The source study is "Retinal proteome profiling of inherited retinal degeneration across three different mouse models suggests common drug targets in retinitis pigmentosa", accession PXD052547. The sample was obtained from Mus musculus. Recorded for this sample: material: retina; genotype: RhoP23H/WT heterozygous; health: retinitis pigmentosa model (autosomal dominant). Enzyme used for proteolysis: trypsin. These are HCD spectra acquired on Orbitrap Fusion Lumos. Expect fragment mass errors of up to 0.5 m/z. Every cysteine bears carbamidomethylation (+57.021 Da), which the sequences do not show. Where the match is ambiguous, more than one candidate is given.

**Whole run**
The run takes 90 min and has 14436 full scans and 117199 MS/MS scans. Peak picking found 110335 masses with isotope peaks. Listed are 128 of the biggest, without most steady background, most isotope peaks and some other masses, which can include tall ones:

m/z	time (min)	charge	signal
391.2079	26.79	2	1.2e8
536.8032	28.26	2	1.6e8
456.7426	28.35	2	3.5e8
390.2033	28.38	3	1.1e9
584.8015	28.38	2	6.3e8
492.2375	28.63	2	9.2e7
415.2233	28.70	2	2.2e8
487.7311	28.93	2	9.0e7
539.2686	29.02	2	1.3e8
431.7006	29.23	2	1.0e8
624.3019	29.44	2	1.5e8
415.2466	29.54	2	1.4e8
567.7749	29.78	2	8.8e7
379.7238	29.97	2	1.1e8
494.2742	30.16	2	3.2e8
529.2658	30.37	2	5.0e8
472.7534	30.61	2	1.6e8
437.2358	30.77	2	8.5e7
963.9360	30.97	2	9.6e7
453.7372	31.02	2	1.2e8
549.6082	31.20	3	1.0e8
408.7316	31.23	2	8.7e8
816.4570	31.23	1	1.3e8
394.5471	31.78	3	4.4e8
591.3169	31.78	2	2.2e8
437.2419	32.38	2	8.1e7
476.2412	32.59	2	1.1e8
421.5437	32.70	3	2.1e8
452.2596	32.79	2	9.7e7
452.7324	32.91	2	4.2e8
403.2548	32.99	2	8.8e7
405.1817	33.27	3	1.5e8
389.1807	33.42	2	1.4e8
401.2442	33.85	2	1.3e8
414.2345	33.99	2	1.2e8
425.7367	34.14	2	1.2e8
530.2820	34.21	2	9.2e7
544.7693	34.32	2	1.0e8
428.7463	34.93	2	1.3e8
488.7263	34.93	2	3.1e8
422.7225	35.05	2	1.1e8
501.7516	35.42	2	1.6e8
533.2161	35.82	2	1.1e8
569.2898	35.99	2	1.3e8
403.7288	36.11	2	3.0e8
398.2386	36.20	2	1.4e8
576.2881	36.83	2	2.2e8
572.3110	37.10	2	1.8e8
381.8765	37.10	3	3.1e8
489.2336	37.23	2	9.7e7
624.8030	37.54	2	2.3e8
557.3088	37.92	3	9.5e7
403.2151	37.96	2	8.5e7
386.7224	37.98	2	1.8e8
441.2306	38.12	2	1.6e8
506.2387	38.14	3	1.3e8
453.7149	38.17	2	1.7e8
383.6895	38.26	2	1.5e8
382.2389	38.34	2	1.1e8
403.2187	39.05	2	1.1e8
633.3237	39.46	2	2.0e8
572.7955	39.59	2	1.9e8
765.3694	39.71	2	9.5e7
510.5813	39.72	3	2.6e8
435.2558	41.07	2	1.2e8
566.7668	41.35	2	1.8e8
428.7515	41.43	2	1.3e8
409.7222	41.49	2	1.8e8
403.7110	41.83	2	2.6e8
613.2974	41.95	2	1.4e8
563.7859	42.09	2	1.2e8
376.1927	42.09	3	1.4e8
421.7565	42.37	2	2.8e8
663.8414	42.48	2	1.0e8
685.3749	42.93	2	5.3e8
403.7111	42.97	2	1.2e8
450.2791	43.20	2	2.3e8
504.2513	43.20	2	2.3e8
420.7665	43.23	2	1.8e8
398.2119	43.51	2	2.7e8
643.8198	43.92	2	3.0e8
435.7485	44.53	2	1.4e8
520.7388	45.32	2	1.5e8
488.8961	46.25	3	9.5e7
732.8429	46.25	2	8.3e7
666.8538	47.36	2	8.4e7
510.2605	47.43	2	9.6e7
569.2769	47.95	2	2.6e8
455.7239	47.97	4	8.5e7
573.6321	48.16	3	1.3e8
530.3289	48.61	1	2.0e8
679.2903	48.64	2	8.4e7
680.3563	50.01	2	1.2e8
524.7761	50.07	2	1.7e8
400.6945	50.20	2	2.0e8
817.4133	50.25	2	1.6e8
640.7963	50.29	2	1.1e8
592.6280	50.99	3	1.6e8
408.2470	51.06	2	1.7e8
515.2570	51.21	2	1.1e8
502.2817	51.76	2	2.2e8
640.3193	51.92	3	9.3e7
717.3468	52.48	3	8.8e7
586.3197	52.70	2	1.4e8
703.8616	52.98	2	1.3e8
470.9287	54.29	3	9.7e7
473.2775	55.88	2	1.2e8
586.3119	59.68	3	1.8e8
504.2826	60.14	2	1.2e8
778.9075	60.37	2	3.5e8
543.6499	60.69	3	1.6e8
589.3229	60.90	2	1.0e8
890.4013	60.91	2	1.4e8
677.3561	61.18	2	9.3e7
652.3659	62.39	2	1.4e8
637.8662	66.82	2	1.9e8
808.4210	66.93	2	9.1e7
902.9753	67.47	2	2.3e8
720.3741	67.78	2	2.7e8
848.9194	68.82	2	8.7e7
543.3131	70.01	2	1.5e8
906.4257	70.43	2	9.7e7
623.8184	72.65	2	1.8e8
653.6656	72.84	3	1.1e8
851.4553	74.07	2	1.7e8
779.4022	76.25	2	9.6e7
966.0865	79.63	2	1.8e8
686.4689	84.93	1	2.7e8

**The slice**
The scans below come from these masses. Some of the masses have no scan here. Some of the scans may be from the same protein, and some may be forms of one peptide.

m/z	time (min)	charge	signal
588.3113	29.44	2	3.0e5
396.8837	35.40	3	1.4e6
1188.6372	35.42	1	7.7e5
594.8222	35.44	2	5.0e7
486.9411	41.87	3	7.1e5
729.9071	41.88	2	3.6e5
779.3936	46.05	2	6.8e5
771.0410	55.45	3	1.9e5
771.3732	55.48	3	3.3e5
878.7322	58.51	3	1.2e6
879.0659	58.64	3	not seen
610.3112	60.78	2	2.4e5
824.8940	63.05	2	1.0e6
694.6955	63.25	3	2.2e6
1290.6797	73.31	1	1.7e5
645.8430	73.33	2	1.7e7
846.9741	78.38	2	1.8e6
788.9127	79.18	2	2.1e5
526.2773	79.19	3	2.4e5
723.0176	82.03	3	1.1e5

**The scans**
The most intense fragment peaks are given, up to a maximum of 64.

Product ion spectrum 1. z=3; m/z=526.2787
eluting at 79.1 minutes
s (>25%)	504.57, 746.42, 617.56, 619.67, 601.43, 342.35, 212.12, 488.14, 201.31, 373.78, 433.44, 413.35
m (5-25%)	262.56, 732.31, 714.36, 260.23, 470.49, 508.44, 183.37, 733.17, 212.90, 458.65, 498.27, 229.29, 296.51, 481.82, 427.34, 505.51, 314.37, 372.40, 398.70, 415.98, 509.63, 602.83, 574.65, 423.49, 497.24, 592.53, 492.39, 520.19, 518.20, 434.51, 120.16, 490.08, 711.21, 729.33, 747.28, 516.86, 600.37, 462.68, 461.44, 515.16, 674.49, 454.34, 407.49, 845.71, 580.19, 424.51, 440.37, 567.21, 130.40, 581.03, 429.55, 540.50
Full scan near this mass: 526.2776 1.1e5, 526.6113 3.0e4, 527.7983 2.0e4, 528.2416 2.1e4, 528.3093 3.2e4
Labelled peaks: 201.31: a2, 229.29: b2, 342.35: b3-H2O, 373.78: y6^2, 423.49: y7^2, 433.44: y3, 488.14: b4, 504.57: y4, 505.51: y4+i, 601.43: b5-H2O, 617.56: y5, 746.42: y6, 747.28: y6+i, 845.71: y7
ID: EVMQMLVELAK[+43.0058]SR
How sure: 0.90
Competing matches: n/a
From: Glucose-6-phosphate isomerase (Gpi, P06745)

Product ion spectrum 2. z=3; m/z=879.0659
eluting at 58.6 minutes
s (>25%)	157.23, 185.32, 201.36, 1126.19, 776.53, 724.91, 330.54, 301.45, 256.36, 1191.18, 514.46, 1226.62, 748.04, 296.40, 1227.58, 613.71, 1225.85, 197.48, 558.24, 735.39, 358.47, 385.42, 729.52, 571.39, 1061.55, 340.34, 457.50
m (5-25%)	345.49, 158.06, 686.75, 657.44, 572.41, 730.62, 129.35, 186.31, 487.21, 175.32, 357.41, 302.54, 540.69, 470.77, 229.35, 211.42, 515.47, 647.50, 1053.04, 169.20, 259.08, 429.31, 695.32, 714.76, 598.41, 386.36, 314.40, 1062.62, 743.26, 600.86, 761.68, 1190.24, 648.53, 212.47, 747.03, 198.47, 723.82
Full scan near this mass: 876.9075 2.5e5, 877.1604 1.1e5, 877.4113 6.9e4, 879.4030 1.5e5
Labelled peaks: 157.23: a2, 185.32: b2, 229.35: y4^2, 256.36: b3, 301.45: y3, 357.41: a4, 385.42: b4, 457.50: y4, 514.46: b5, 515.47: b5+i, 748.04: y13^2, 776.53: y14^2, 1061.55: y19^2, 1126.19: y20^2
ID: ALAEEVEVQDGPN[+0.9840]DDGEMFMRPGK
How sure: 0.35
Competing matches: none of these (confidence 0.65)
From: Cytochrome c1, heme protein, mitochondrial (Cyc1, Q9D0M3), if the peptide is right

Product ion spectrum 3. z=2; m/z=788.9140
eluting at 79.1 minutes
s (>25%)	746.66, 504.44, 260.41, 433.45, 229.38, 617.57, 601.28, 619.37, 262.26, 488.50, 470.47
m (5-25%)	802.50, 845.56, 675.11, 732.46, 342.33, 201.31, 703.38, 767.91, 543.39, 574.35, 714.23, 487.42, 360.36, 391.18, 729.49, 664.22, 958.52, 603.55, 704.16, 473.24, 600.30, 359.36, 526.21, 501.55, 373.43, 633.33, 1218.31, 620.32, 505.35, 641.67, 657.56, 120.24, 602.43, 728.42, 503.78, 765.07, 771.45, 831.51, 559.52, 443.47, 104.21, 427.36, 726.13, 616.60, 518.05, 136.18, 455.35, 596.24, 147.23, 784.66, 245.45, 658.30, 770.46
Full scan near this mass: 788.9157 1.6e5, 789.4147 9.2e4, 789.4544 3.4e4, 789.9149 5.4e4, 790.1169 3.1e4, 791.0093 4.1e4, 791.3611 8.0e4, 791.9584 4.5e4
The same neutral mass as scan 1, in a different charge state and at about the same time. Shared peaks include that scan's b2, b4, y3, y4, y5, y6 and y7.
Labelled peaks: 104.21: immonium M, 201.31: a2, 229.38: b2, 262.26: y2, 342.33: b3-H2O, 360.36: b3, 433.45: y3, 470.47: b4-H2O, 487.42: y4-NH3, 488.50: b4, 504.44: y4, 505.35: y4+i, 601.28: b5-H2O, 617.57: y5, 619.37: b5, 620.32: b5+i, 675.11: y11^2, 732.46: b6, 746.66: y6, 831.51: b7, 845.56: y7
ID: EVMQMLVELAK[+43.0058]SR
How sure: 0.90
Competing matches: n/a
From: Glucose-6-phosphate isomerase (Gpi, P06745)

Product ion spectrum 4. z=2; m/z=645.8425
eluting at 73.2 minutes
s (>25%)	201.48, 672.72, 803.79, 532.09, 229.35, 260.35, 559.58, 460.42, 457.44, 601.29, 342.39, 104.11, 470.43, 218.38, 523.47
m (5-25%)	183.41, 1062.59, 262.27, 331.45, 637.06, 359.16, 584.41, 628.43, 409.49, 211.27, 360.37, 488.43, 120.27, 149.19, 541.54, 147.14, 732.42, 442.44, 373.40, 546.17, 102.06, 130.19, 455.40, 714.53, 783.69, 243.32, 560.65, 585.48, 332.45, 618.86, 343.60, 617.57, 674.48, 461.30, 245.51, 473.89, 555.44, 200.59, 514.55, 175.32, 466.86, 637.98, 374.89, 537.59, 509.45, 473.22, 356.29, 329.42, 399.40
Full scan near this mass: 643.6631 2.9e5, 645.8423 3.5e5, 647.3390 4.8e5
Relative to scan 3, the neutral mass is about 286.14 Da lighter. The peaks in common include that scan's b2, b3, b4 and b6. Moved by the same mass, divided by the ion's charge: scan 3's y4 to 218.38 (y2 here), y5 to 331.45 (y3 here), y6 to 460.42 (y4 here), y7 to 559.58 (y5 here), y11^2 to 532.09 (y9^2 here).
Labelled peaks: 104.11: immonium M, 211.27: b2-H2O, 218.38: y2, 229.35: b2, 331.45: y3, 342.39: b3-H2O, 360.37: b3, 442.44: y4-H2O, 460.42: y4, 461.30: y4+i, 470.43: b4-H2O, 488.43: b4, 532.09: y9^2, 541.54: y5-H2O, 559.58: y5, 560.65: y5+i, 637.06: prec-H2O^2, 672.72: y6, 714.53: b6-H2O, 732.42: b6, 803.79: y7
ID: EVMQMLVELAK
How sure: 0.99
Competing matches: n/a
From: Glucose-6-phosphate isomerase (Gpi, P06745)

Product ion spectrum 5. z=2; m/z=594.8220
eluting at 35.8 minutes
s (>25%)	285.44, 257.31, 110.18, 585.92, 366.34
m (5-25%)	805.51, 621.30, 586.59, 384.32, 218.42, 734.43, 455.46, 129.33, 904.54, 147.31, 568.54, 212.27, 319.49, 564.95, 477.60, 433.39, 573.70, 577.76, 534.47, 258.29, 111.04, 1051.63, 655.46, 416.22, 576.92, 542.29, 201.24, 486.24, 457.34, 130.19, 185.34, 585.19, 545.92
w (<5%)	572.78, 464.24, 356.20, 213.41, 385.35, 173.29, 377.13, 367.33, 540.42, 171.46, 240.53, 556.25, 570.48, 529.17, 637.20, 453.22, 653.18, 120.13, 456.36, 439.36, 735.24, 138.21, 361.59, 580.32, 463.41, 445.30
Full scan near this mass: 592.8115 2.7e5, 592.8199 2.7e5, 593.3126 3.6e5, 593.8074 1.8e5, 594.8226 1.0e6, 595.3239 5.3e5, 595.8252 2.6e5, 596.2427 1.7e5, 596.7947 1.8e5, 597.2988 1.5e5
Labelled peaks: 120.13: immonium F, 129.33: y1-H2O, 147.31: y1, 201.24: y2-NH3, 218.42: y2, 257.31: a2, 285.44: b2, 319.49: y3, 366.34: b3-H2O, 367.33: b3-H2O+i, 384.32: b3, 385.35: b3+i, 433.39: y4, 455.46: b4, 456.36: b4+i, 534.47: y5, 568.54: b5, 585.92: prec-H2O^2, 621.30: y6, 655.46: b6, 734.43: y7, 735.24: y7+i, 805.51: y8, 904.54: y9, 1051.63: y10
ID: HFVALSTNTAK
How sure: 0.99
Competing matches: n/a
From: Glucose-6-phosphate isomerase (Gpi, P06745)

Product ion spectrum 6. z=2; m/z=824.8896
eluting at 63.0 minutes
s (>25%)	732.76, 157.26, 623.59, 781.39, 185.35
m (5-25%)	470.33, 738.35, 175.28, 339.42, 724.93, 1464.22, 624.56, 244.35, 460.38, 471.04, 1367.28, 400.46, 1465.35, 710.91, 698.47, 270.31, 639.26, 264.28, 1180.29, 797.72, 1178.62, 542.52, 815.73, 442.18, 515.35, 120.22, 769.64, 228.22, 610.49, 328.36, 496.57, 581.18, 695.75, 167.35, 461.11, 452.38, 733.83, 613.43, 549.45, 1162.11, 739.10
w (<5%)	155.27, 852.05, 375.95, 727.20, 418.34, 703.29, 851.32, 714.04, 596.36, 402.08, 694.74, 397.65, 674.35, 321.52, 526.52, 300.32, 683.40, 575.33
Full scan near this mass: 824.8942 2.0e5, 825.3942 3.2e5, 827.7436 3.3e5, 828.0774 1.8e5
Labelled peaks: 157.26: a2, 167.35: b2-H2O, 175.28: y1, 185.35: b2, 264.28: b3-H2O, 339.42: b4, 452.38: b5-H2O, 460.38: y4, 470.33: b5, 623.59: y5, 624.56: y5+i, 732.76: y13^2, 738.35: y6, 781.39: y14^2 or b8-NH3
ID: SPPGMNN[+0.9840]VLDYGLDR
How sure: 0.40
Competing matches: SPPGMN[+0.9840]NVLDYGLDR (confidence 0.30); SPPGMNNVLDYGLDR as its M+1 isotope (confidence 0.20)
From: Regulator of G-protein signaling 9 (Rgs9, O54828)

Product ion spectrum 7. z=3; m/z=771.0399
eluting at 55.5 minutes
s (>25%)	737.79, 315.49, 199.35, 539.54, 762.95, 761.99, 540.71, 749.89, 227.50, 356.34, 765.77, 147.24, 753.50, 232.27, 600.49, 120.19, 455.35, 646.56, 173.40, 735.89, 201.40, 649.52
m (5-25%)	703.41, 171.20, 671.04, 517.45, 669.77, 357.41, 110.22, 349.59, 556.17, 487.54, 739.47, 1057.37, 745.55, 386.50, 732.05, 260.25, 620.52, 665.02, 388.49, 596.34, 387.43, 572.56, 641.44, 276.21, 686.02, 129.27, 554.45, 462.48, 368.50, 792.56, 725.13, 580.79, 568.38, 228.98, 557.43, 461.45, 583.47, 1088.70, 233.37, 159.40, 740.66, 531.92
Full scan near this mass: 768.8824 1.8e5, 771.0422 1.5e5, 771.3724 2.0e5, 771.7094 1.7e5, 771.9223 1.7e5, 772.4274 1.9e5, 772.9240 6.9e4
Labelled peaks: 110.22: immonium H, 129.27: y1-H2O, 147.24: y1, 159.40: immonium W, 171.20: a2, 199.35: b2, 315.49: y3, 386.50: y4, 487.54: y5, 583.47: y6-NH3, 600.49: y6, 669.77: b12^2, 735.89: y13^2, 737.79: y20^3, 1057.37: y19^2
ID: TPSGNVWVTHEEMENLTAPAK
How sure: 0.99
Competing matches: n/a
From: Liprin-alpha-2 (Ppfia2, Q8BSS9)

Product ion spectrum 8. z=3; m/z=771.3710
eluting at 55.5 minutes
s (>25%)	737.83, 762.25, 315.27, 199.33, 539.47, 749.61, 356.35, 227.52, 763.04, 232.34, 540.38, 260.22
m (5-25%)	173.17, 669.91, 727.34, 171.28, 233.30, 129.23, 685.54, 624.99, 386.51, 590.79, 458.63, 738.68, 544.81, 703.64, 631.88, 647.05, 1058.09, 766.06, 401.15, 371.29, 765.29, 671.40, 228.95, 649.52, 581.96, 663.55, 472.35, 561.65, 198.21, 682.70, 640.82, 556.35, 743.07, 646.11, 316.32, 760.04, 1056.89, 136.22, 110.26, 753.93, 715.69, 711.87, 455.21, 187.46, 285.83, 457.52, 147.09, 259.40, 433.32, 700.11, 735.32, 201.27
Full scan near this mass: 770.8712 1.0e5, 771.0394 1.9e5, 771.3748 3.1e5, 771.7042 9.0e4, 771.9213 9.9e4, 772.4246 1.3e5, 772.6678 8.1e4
Labelled peaks: 110.26: immonium H, 129.23: y1-H2O, 147.09: y1, 171.28: a2, 199.33: b2, 201.27: y2-NH3, 315.27: y3, 386.51: y4, 457.52: b5 or y12^3, 539.47: b6-NH3, 556.35: b6, 685.54: y12^2, 735.32: b13^2, 737.83: y20^3, 765.29: prec-H2O^3
ID: TPSGNVWVTHEEMENLTAPAK as its M+1 isotope
How sure: 0.65
Competing matches: TPSGNVWVTHEEMEN[+0.9840]LTAPAK (confidence 0.15); none of these (confidence 0.20)
From: Liprin-alpha-2 (Ppfia2, Q8BSS9), if the peptide is right

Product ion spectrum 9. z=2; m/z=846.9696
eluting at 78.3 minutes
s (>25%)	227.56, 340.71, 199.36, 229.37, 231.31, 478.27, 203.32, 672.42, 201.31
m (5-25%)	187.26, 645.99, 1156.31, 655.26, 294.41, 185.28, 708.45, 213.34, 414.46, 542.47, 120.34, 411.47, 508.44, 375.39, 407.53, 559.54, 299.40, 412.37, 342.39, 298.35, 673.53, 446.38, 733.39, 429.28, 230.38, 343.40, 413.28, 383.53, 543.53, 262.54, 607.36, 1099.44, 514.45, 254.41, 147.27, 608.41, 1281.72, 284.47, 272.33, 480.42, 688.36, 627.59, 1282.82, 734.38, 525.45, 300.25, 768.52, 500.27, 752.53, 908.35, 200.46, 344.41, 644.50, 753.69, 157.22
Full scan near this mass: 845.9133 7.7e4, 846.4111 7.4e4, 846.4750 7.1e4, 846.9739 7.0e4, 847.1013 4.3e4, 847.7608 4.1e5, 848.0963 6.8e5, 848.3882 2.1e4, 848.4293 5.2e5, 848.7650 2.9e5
Labelled peaks: 120.34: immonium F, 147.27: y1, 199.36: a2, 227.56: b2, 294.41: y2, 340.71: b3, 383.53: a4, 407.53: y3, 411.47: b4, 478.27: y4, 508.44: b5-NH3, 525.45: b5, 607.36: y5, 644.50: a6, 672.42: b6, 708.45: y6
ID: ILLANFLAQ[+0.9840]TEALM[+15.9949]K
How sure: 0.60
Competing matches: ILLANFLAQTEALM[+15.9949]K as its M+1 isotope (confidence 0.35)
A deamidated peptide is hard to tell from a heavier isotope of the unmodified one.
From: Glucose-6-phosphate isomerase (Gpi, P06745)

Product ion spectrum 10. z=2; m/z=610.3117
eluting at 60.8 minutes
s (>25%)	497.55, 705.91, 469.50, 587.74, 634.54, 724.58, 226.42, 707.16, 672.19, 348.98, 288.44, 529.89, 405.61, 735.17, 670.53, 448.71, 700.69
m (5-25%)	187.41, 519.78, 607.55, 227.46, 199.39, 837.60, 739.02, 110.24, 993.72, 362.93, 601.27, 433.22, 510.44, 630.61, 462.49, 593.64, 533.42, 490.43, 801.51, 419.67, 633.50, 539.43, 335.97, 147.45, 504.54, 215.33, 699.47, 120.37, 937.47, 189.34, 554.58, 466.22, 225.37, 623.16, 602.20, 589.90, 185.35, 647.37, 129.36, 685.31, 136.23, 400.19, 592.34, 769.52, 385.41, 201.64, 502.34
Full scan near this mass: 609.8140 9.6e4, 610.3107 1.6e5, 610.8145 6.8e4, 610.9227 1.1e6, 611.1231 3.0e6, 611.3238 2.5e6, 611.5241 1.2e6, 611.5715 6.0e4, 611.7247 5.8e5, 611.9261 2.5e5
Labelled peaks: 189.34: b2, 288.44: y2 or b3, 385.41: y3-H2O, 490.43: y4, 587.74: y5, 633.50: b6, 700.69: y6, 801.51: y7
ID: MGVMTLPSDLR
How sure: 0.90
Competing matches: n/a
From: Liprin-alpha-2 (Ppfia2, Q8BSS9)

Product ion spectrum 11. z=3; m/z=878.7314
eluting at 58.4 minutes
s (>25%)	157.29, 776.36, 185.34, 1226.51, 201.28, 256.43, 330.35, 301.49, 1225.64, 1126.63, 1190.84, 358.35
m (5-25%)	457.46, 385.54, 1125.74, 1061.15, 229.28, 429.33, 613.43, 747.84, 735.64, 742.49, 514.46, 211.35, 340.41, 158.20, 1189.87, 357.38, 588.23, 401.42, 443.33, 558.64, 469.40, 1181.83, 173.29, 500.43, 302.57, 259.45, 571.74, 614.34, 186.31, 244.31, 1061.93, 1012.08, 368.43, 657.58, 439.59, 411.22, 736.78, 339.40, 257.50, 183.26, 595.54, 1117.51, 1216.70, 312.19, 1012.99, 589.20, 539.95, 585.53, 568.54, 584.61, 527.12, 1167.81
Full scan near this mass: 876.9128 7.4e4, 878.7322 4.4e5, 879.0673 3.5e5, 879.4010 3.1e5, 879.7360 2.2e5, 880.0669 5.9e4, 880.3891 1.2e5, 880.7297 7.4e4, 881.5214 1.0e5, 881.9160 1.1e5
Labelled peaks: 157.29: a2, 185.34: b2, 256.43: b3, 301.49: y3, 357.38: a4, 385.54: b4, 457.46: y4, 514.46: b5, 527.12: y9^2, 584.61: y10^2, 585.53: a6, 595.54: b6-H2O, 613.43: b6, 614.34: b6+i, 735.64: y6, 736.78: y6+i, 742.49: b7, 1061.15: y19^2, 1125.74: y20^2, 1225.64: y22^2
ID: ALAEEVEVQDGPNDDGEMFMRPGK
How sure: 0.99
Competing matches: n/a
From: Cytochrome c1, heme protein, mitochondrial (Cyc1, Q9D0M3)

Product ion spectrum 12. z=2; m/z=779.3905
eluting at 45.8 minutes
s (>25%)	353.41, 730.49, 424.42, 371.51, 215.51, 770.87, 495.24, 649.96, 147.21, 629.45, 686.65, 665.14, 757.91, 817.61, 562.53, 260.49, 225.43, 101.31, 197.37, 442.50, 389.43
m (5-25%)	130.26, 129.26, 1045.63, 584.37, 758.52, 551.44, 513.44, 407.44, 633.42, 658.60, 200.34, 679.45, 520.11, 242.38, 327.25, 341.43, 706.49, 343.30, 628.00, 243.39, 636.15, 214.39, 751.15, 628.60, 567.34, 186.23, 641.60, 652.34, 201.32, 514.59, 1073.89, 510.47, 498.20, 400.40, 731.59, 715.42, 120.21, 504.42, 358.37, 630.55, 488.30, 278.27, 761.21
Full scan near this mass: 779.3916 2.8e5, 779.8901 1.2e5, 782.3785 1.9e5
Labelled peaks: 129.26: y1-H2O, 130.26: y1-NH3, 147.21: y1, 215.51: a2, 225.43: b2-H2O, 343.30: a3, 353.41: b3-H2O, 371.51: b3, 389.43: y3, 424.42: b4-H2O, 442.50: b4, 495.24: y8^2 or b5-H2O, 504.42: y4, 513.44: b5, 633.42: y5, 658.60: y12^2, 730.49: y6, 731.59: y6+i, 770.87: prec-H2O^2, 817.61: y7, 1045.63: y9
ID: ELQAAGK[+43.0058]SPEDLEK
How sure: 0.90
Competing matches: n/a
From: Glucose-6-phosphate isomerase (Gpi, P06745)

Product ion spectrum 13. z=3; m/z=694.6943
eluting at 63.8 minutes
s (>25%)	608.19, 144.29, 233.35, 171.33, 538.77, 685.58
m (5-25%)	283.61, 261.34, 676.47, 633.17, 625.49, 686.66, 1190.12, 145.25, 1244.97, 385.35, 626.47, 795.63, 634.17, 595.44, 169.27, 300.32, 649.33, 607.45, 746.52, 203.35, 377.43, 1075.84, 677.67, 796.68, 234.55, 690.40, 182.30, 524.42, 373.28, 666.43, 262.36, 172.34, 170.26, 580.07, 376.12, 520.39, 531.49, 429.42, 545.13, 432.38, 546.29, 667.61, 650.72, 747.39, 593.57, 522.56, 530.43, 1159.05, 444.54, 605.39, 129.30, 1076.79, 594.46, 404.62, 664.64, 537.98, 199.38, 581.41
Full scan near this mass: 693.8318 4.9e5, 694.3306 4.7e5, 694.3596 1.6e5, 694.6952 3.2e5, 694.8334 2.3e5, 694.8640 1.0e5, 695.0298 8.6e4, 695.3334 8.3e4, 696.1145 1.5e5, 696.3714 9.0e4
Labelled peaks: 233.35: a2, 261.34: b2, 385.35: y3, 522.56: y4, 538.77: y9^2, 605.39: a5, 633.17: b5, 1075.84: y9, 1076.79: y9+i
ID: M[+15.9949]IPCDFLIPVQTQHPIR as its M+1 isotope
How sure: 0.60
Competing matches: M[+15.9949]IPCDFLIPVQ[+0.9840]TQHPIR (confidence 0.25); none of these (confidence 0.15)
A deamidated peptide is hard to tell from a heavier isotope of the unmodified one.
From: Glucose-6-phosphate isomerase (Gpi, P06745)

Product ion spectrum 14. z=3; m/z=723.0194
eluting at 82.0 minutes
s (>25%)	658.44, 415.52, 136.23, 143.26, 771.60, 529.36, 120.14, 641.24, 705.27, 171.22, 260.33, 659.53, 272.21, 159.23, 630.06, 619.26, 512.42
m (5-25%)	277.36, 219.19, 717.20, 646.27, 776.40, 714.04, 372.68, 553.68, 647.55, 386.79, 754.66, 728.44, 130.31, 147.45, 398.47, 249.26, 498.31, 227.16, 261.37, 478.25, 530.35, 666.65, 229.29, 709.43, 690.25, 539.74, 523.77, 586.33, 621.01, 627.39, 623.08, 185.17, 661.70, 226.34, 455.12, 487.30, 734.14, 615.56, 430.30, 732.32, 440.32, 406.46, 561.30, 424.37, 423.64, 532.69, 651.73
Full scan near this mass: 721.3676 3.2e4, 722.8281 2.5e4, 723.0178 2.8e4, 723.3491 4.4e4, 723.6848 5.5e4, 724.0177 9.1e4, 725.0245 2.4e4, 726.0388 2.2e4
Labelled peaks: 136.23: immonium Y, 143.26: a2, 159.23: immonium W, 171.22: b2, 272.21: b3, 415.52: y3, 440.32: b4-H2O, 487.30: b9^2 or a5, 529.36: y4, 530.35: y4+i, 658.44: y5, 659.53: y5+i, 705.27: y11^2, 771.60: y6
ID: GITWGEDTLMEYLENPK[+43.0058]K
How sure: 0.60
Competing matches: GITWGEDTLMEYLENPKK[+43.0058] (confidence 0.30)
The fragments leave the site open.
From: Cytochrome c, somatic (Cycs, P62897)

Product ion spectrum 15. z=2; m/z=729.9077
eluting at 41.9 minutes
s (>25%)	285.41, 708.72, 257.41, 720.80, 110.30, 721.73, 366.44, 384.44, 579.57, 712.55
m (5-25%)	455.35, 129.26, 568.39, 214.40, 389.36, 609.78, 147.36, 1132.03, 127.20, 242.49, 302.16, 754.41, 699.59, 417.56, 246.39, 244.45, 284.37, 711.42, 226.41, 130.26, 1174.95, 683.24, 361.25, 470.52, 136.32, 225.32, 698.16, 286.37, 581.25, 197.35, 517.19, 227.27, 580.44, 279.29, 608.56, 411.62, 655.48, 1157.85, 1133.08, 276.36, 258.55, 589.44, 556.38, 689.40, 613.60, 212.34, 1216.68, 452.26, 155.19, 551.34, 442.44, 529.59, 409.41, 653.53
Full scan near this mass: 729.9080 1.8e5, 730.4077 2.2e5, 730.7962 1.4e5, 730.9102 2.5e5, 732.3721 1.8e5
Against scan 5, this peptide measures about 270.17 Da heavier. The peaks in common include scan 5's b2, b3, b4, b5, b6 and y1. Shifted by that mass: scan 5's y3 to 589.44 (y5 here), y9 to 1174.95 (y11 here).
Labelled peaks: 129.26: y1-H2O, 147.36: y1, 246.39: y2, 257.41: a2, 285.41: b2, 366.44: b3-H2O, 384.44: b3, 417.56: y3, 455.35: b4, 470.52: y4-H2O, 529.59: y10-H2O^2, 568.39: b5, 589.44: y5, 655.48: b6, 720.80: prec-H2O^2, 1157.85: y11-NH3, 1174.95: y11
ID: HFVALSTNTAK[+43.0058]VK
How sure: 0.90
Competing matches: n/a
From: Glucose-6-phosphate isomerase (Gpi, P06745)

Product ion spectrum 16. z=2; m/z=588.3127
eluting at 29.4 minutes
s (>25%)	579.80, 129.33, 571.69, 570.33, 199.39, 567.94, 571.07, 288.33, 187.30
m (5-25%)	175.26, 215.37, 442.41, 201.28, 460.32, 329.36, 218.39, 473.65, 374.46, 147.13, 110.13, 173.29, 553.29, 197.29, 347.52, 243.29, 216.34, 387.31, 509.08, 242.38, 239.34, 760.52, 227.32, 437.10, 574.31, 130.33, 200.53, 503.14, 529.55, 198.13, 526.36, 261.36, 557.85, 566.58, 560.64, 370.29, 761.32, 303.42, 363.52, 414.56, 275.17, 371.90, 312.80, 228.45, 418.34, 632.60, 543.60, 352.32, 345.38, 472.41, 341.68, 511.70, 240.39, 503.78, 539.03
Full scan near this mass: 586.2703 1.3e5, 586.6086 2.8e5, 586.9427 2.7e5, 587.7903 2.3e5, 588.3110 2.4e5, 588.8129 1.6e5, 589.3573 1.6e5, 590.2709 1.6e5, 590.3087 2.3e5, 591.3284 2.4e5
Labelled peaks: 129.33: y1-H2O, 147.13: y1, 201.28: y2-NH3, 218.39: y2, 242.38: b2, 347.52: y3, 442.41: b4, 571.69: b5, 579.80: prec-H2O^2
ID: KLTVEEEEAK
How sure: 0.98
Competing matches: n/a
From: Sodium/calcium exchanger 3 (Slc8a3, S4R2P9)

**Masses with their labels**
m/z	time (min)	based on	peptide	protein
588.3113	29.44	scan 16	KLTVEEEEAK	Slc8a3
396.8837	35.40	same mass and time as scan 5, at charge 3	HFVALSTNTAK	Gpi
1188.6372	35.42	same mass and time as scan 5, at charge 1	HFVALSTNTAK	Gpi
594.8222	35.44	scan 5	HFVALSTNTAK	Gpi
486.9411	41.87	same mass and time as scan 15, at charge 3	HFVALSTNTAK[+43.0058]VK	Gpi
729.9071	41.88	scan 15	HFVALSTNTAK[+43.0058]VK	Gpi
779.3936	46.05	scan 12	ELQAAGK[+43.0058]SPEDLEK	Gpi
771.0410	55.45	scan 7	TPSGNVWVTHEEMENLTAPAK	Ppfia2
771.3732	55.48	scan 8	TPSGNVWVTHEEMENLTAPAK as its M+1 isotope (uncertain)	Ppfia2, if the peptide is right
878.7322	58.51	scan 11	ALAEEVEVQDGPNDDGEMFMRPGK	Cyc1
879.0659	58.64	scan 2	ALAEEVEVQDGPN[+0.9840]DDGEMFMRPGK (only a guess)	Cyc1, if the peptide is right
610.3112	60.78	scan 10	MGVMTLPSDLR	Ppfia2
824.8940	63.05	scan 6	SPPGMNN[+0.9840]VLDYGLDR (modification uncertain)	Rgs9
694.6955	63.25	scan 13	M[+15.9949]IPCDFLIPVQTQHPIR as its M+1 isotope (uncertain)	Gpi
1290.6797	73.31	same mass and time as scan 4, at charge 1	EVMQMLVELAK	Gpi
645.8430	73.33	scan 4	EVMQMLVELAK	Gpi
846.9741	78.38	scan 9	ILLANFLAQ[+0.9840]TEALM[+15.9949]K (uncertain)	Gpi
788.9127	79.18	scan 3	EVMQMLVELAK[+43.0058]SR	Gpi
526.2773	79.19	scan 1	EVMQMLVELAK[+43.0058]SR	Gpi
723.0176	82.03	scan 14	GITWGEDTLMEYLENPK[+43.0058]K (site uncertain)	Cycs

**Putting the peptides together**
- Scans 1, 3, 4, 5, 9, 12, 13 and 15: 7 peptides of Glucose-6-phosphate isomerase (Gpi, P06745). These scans cover residues 63-75, 242-254, 401-417, 424-438 and 448-461 of its 558 residues.
- Scans 7 and 10: 2 peptides of Liprin-alpha-2 (Ppfia2, Q8BSS9). These scans cover residues 739-749 and 975-995 of its 1257 residues. Scan 8 may belong here too.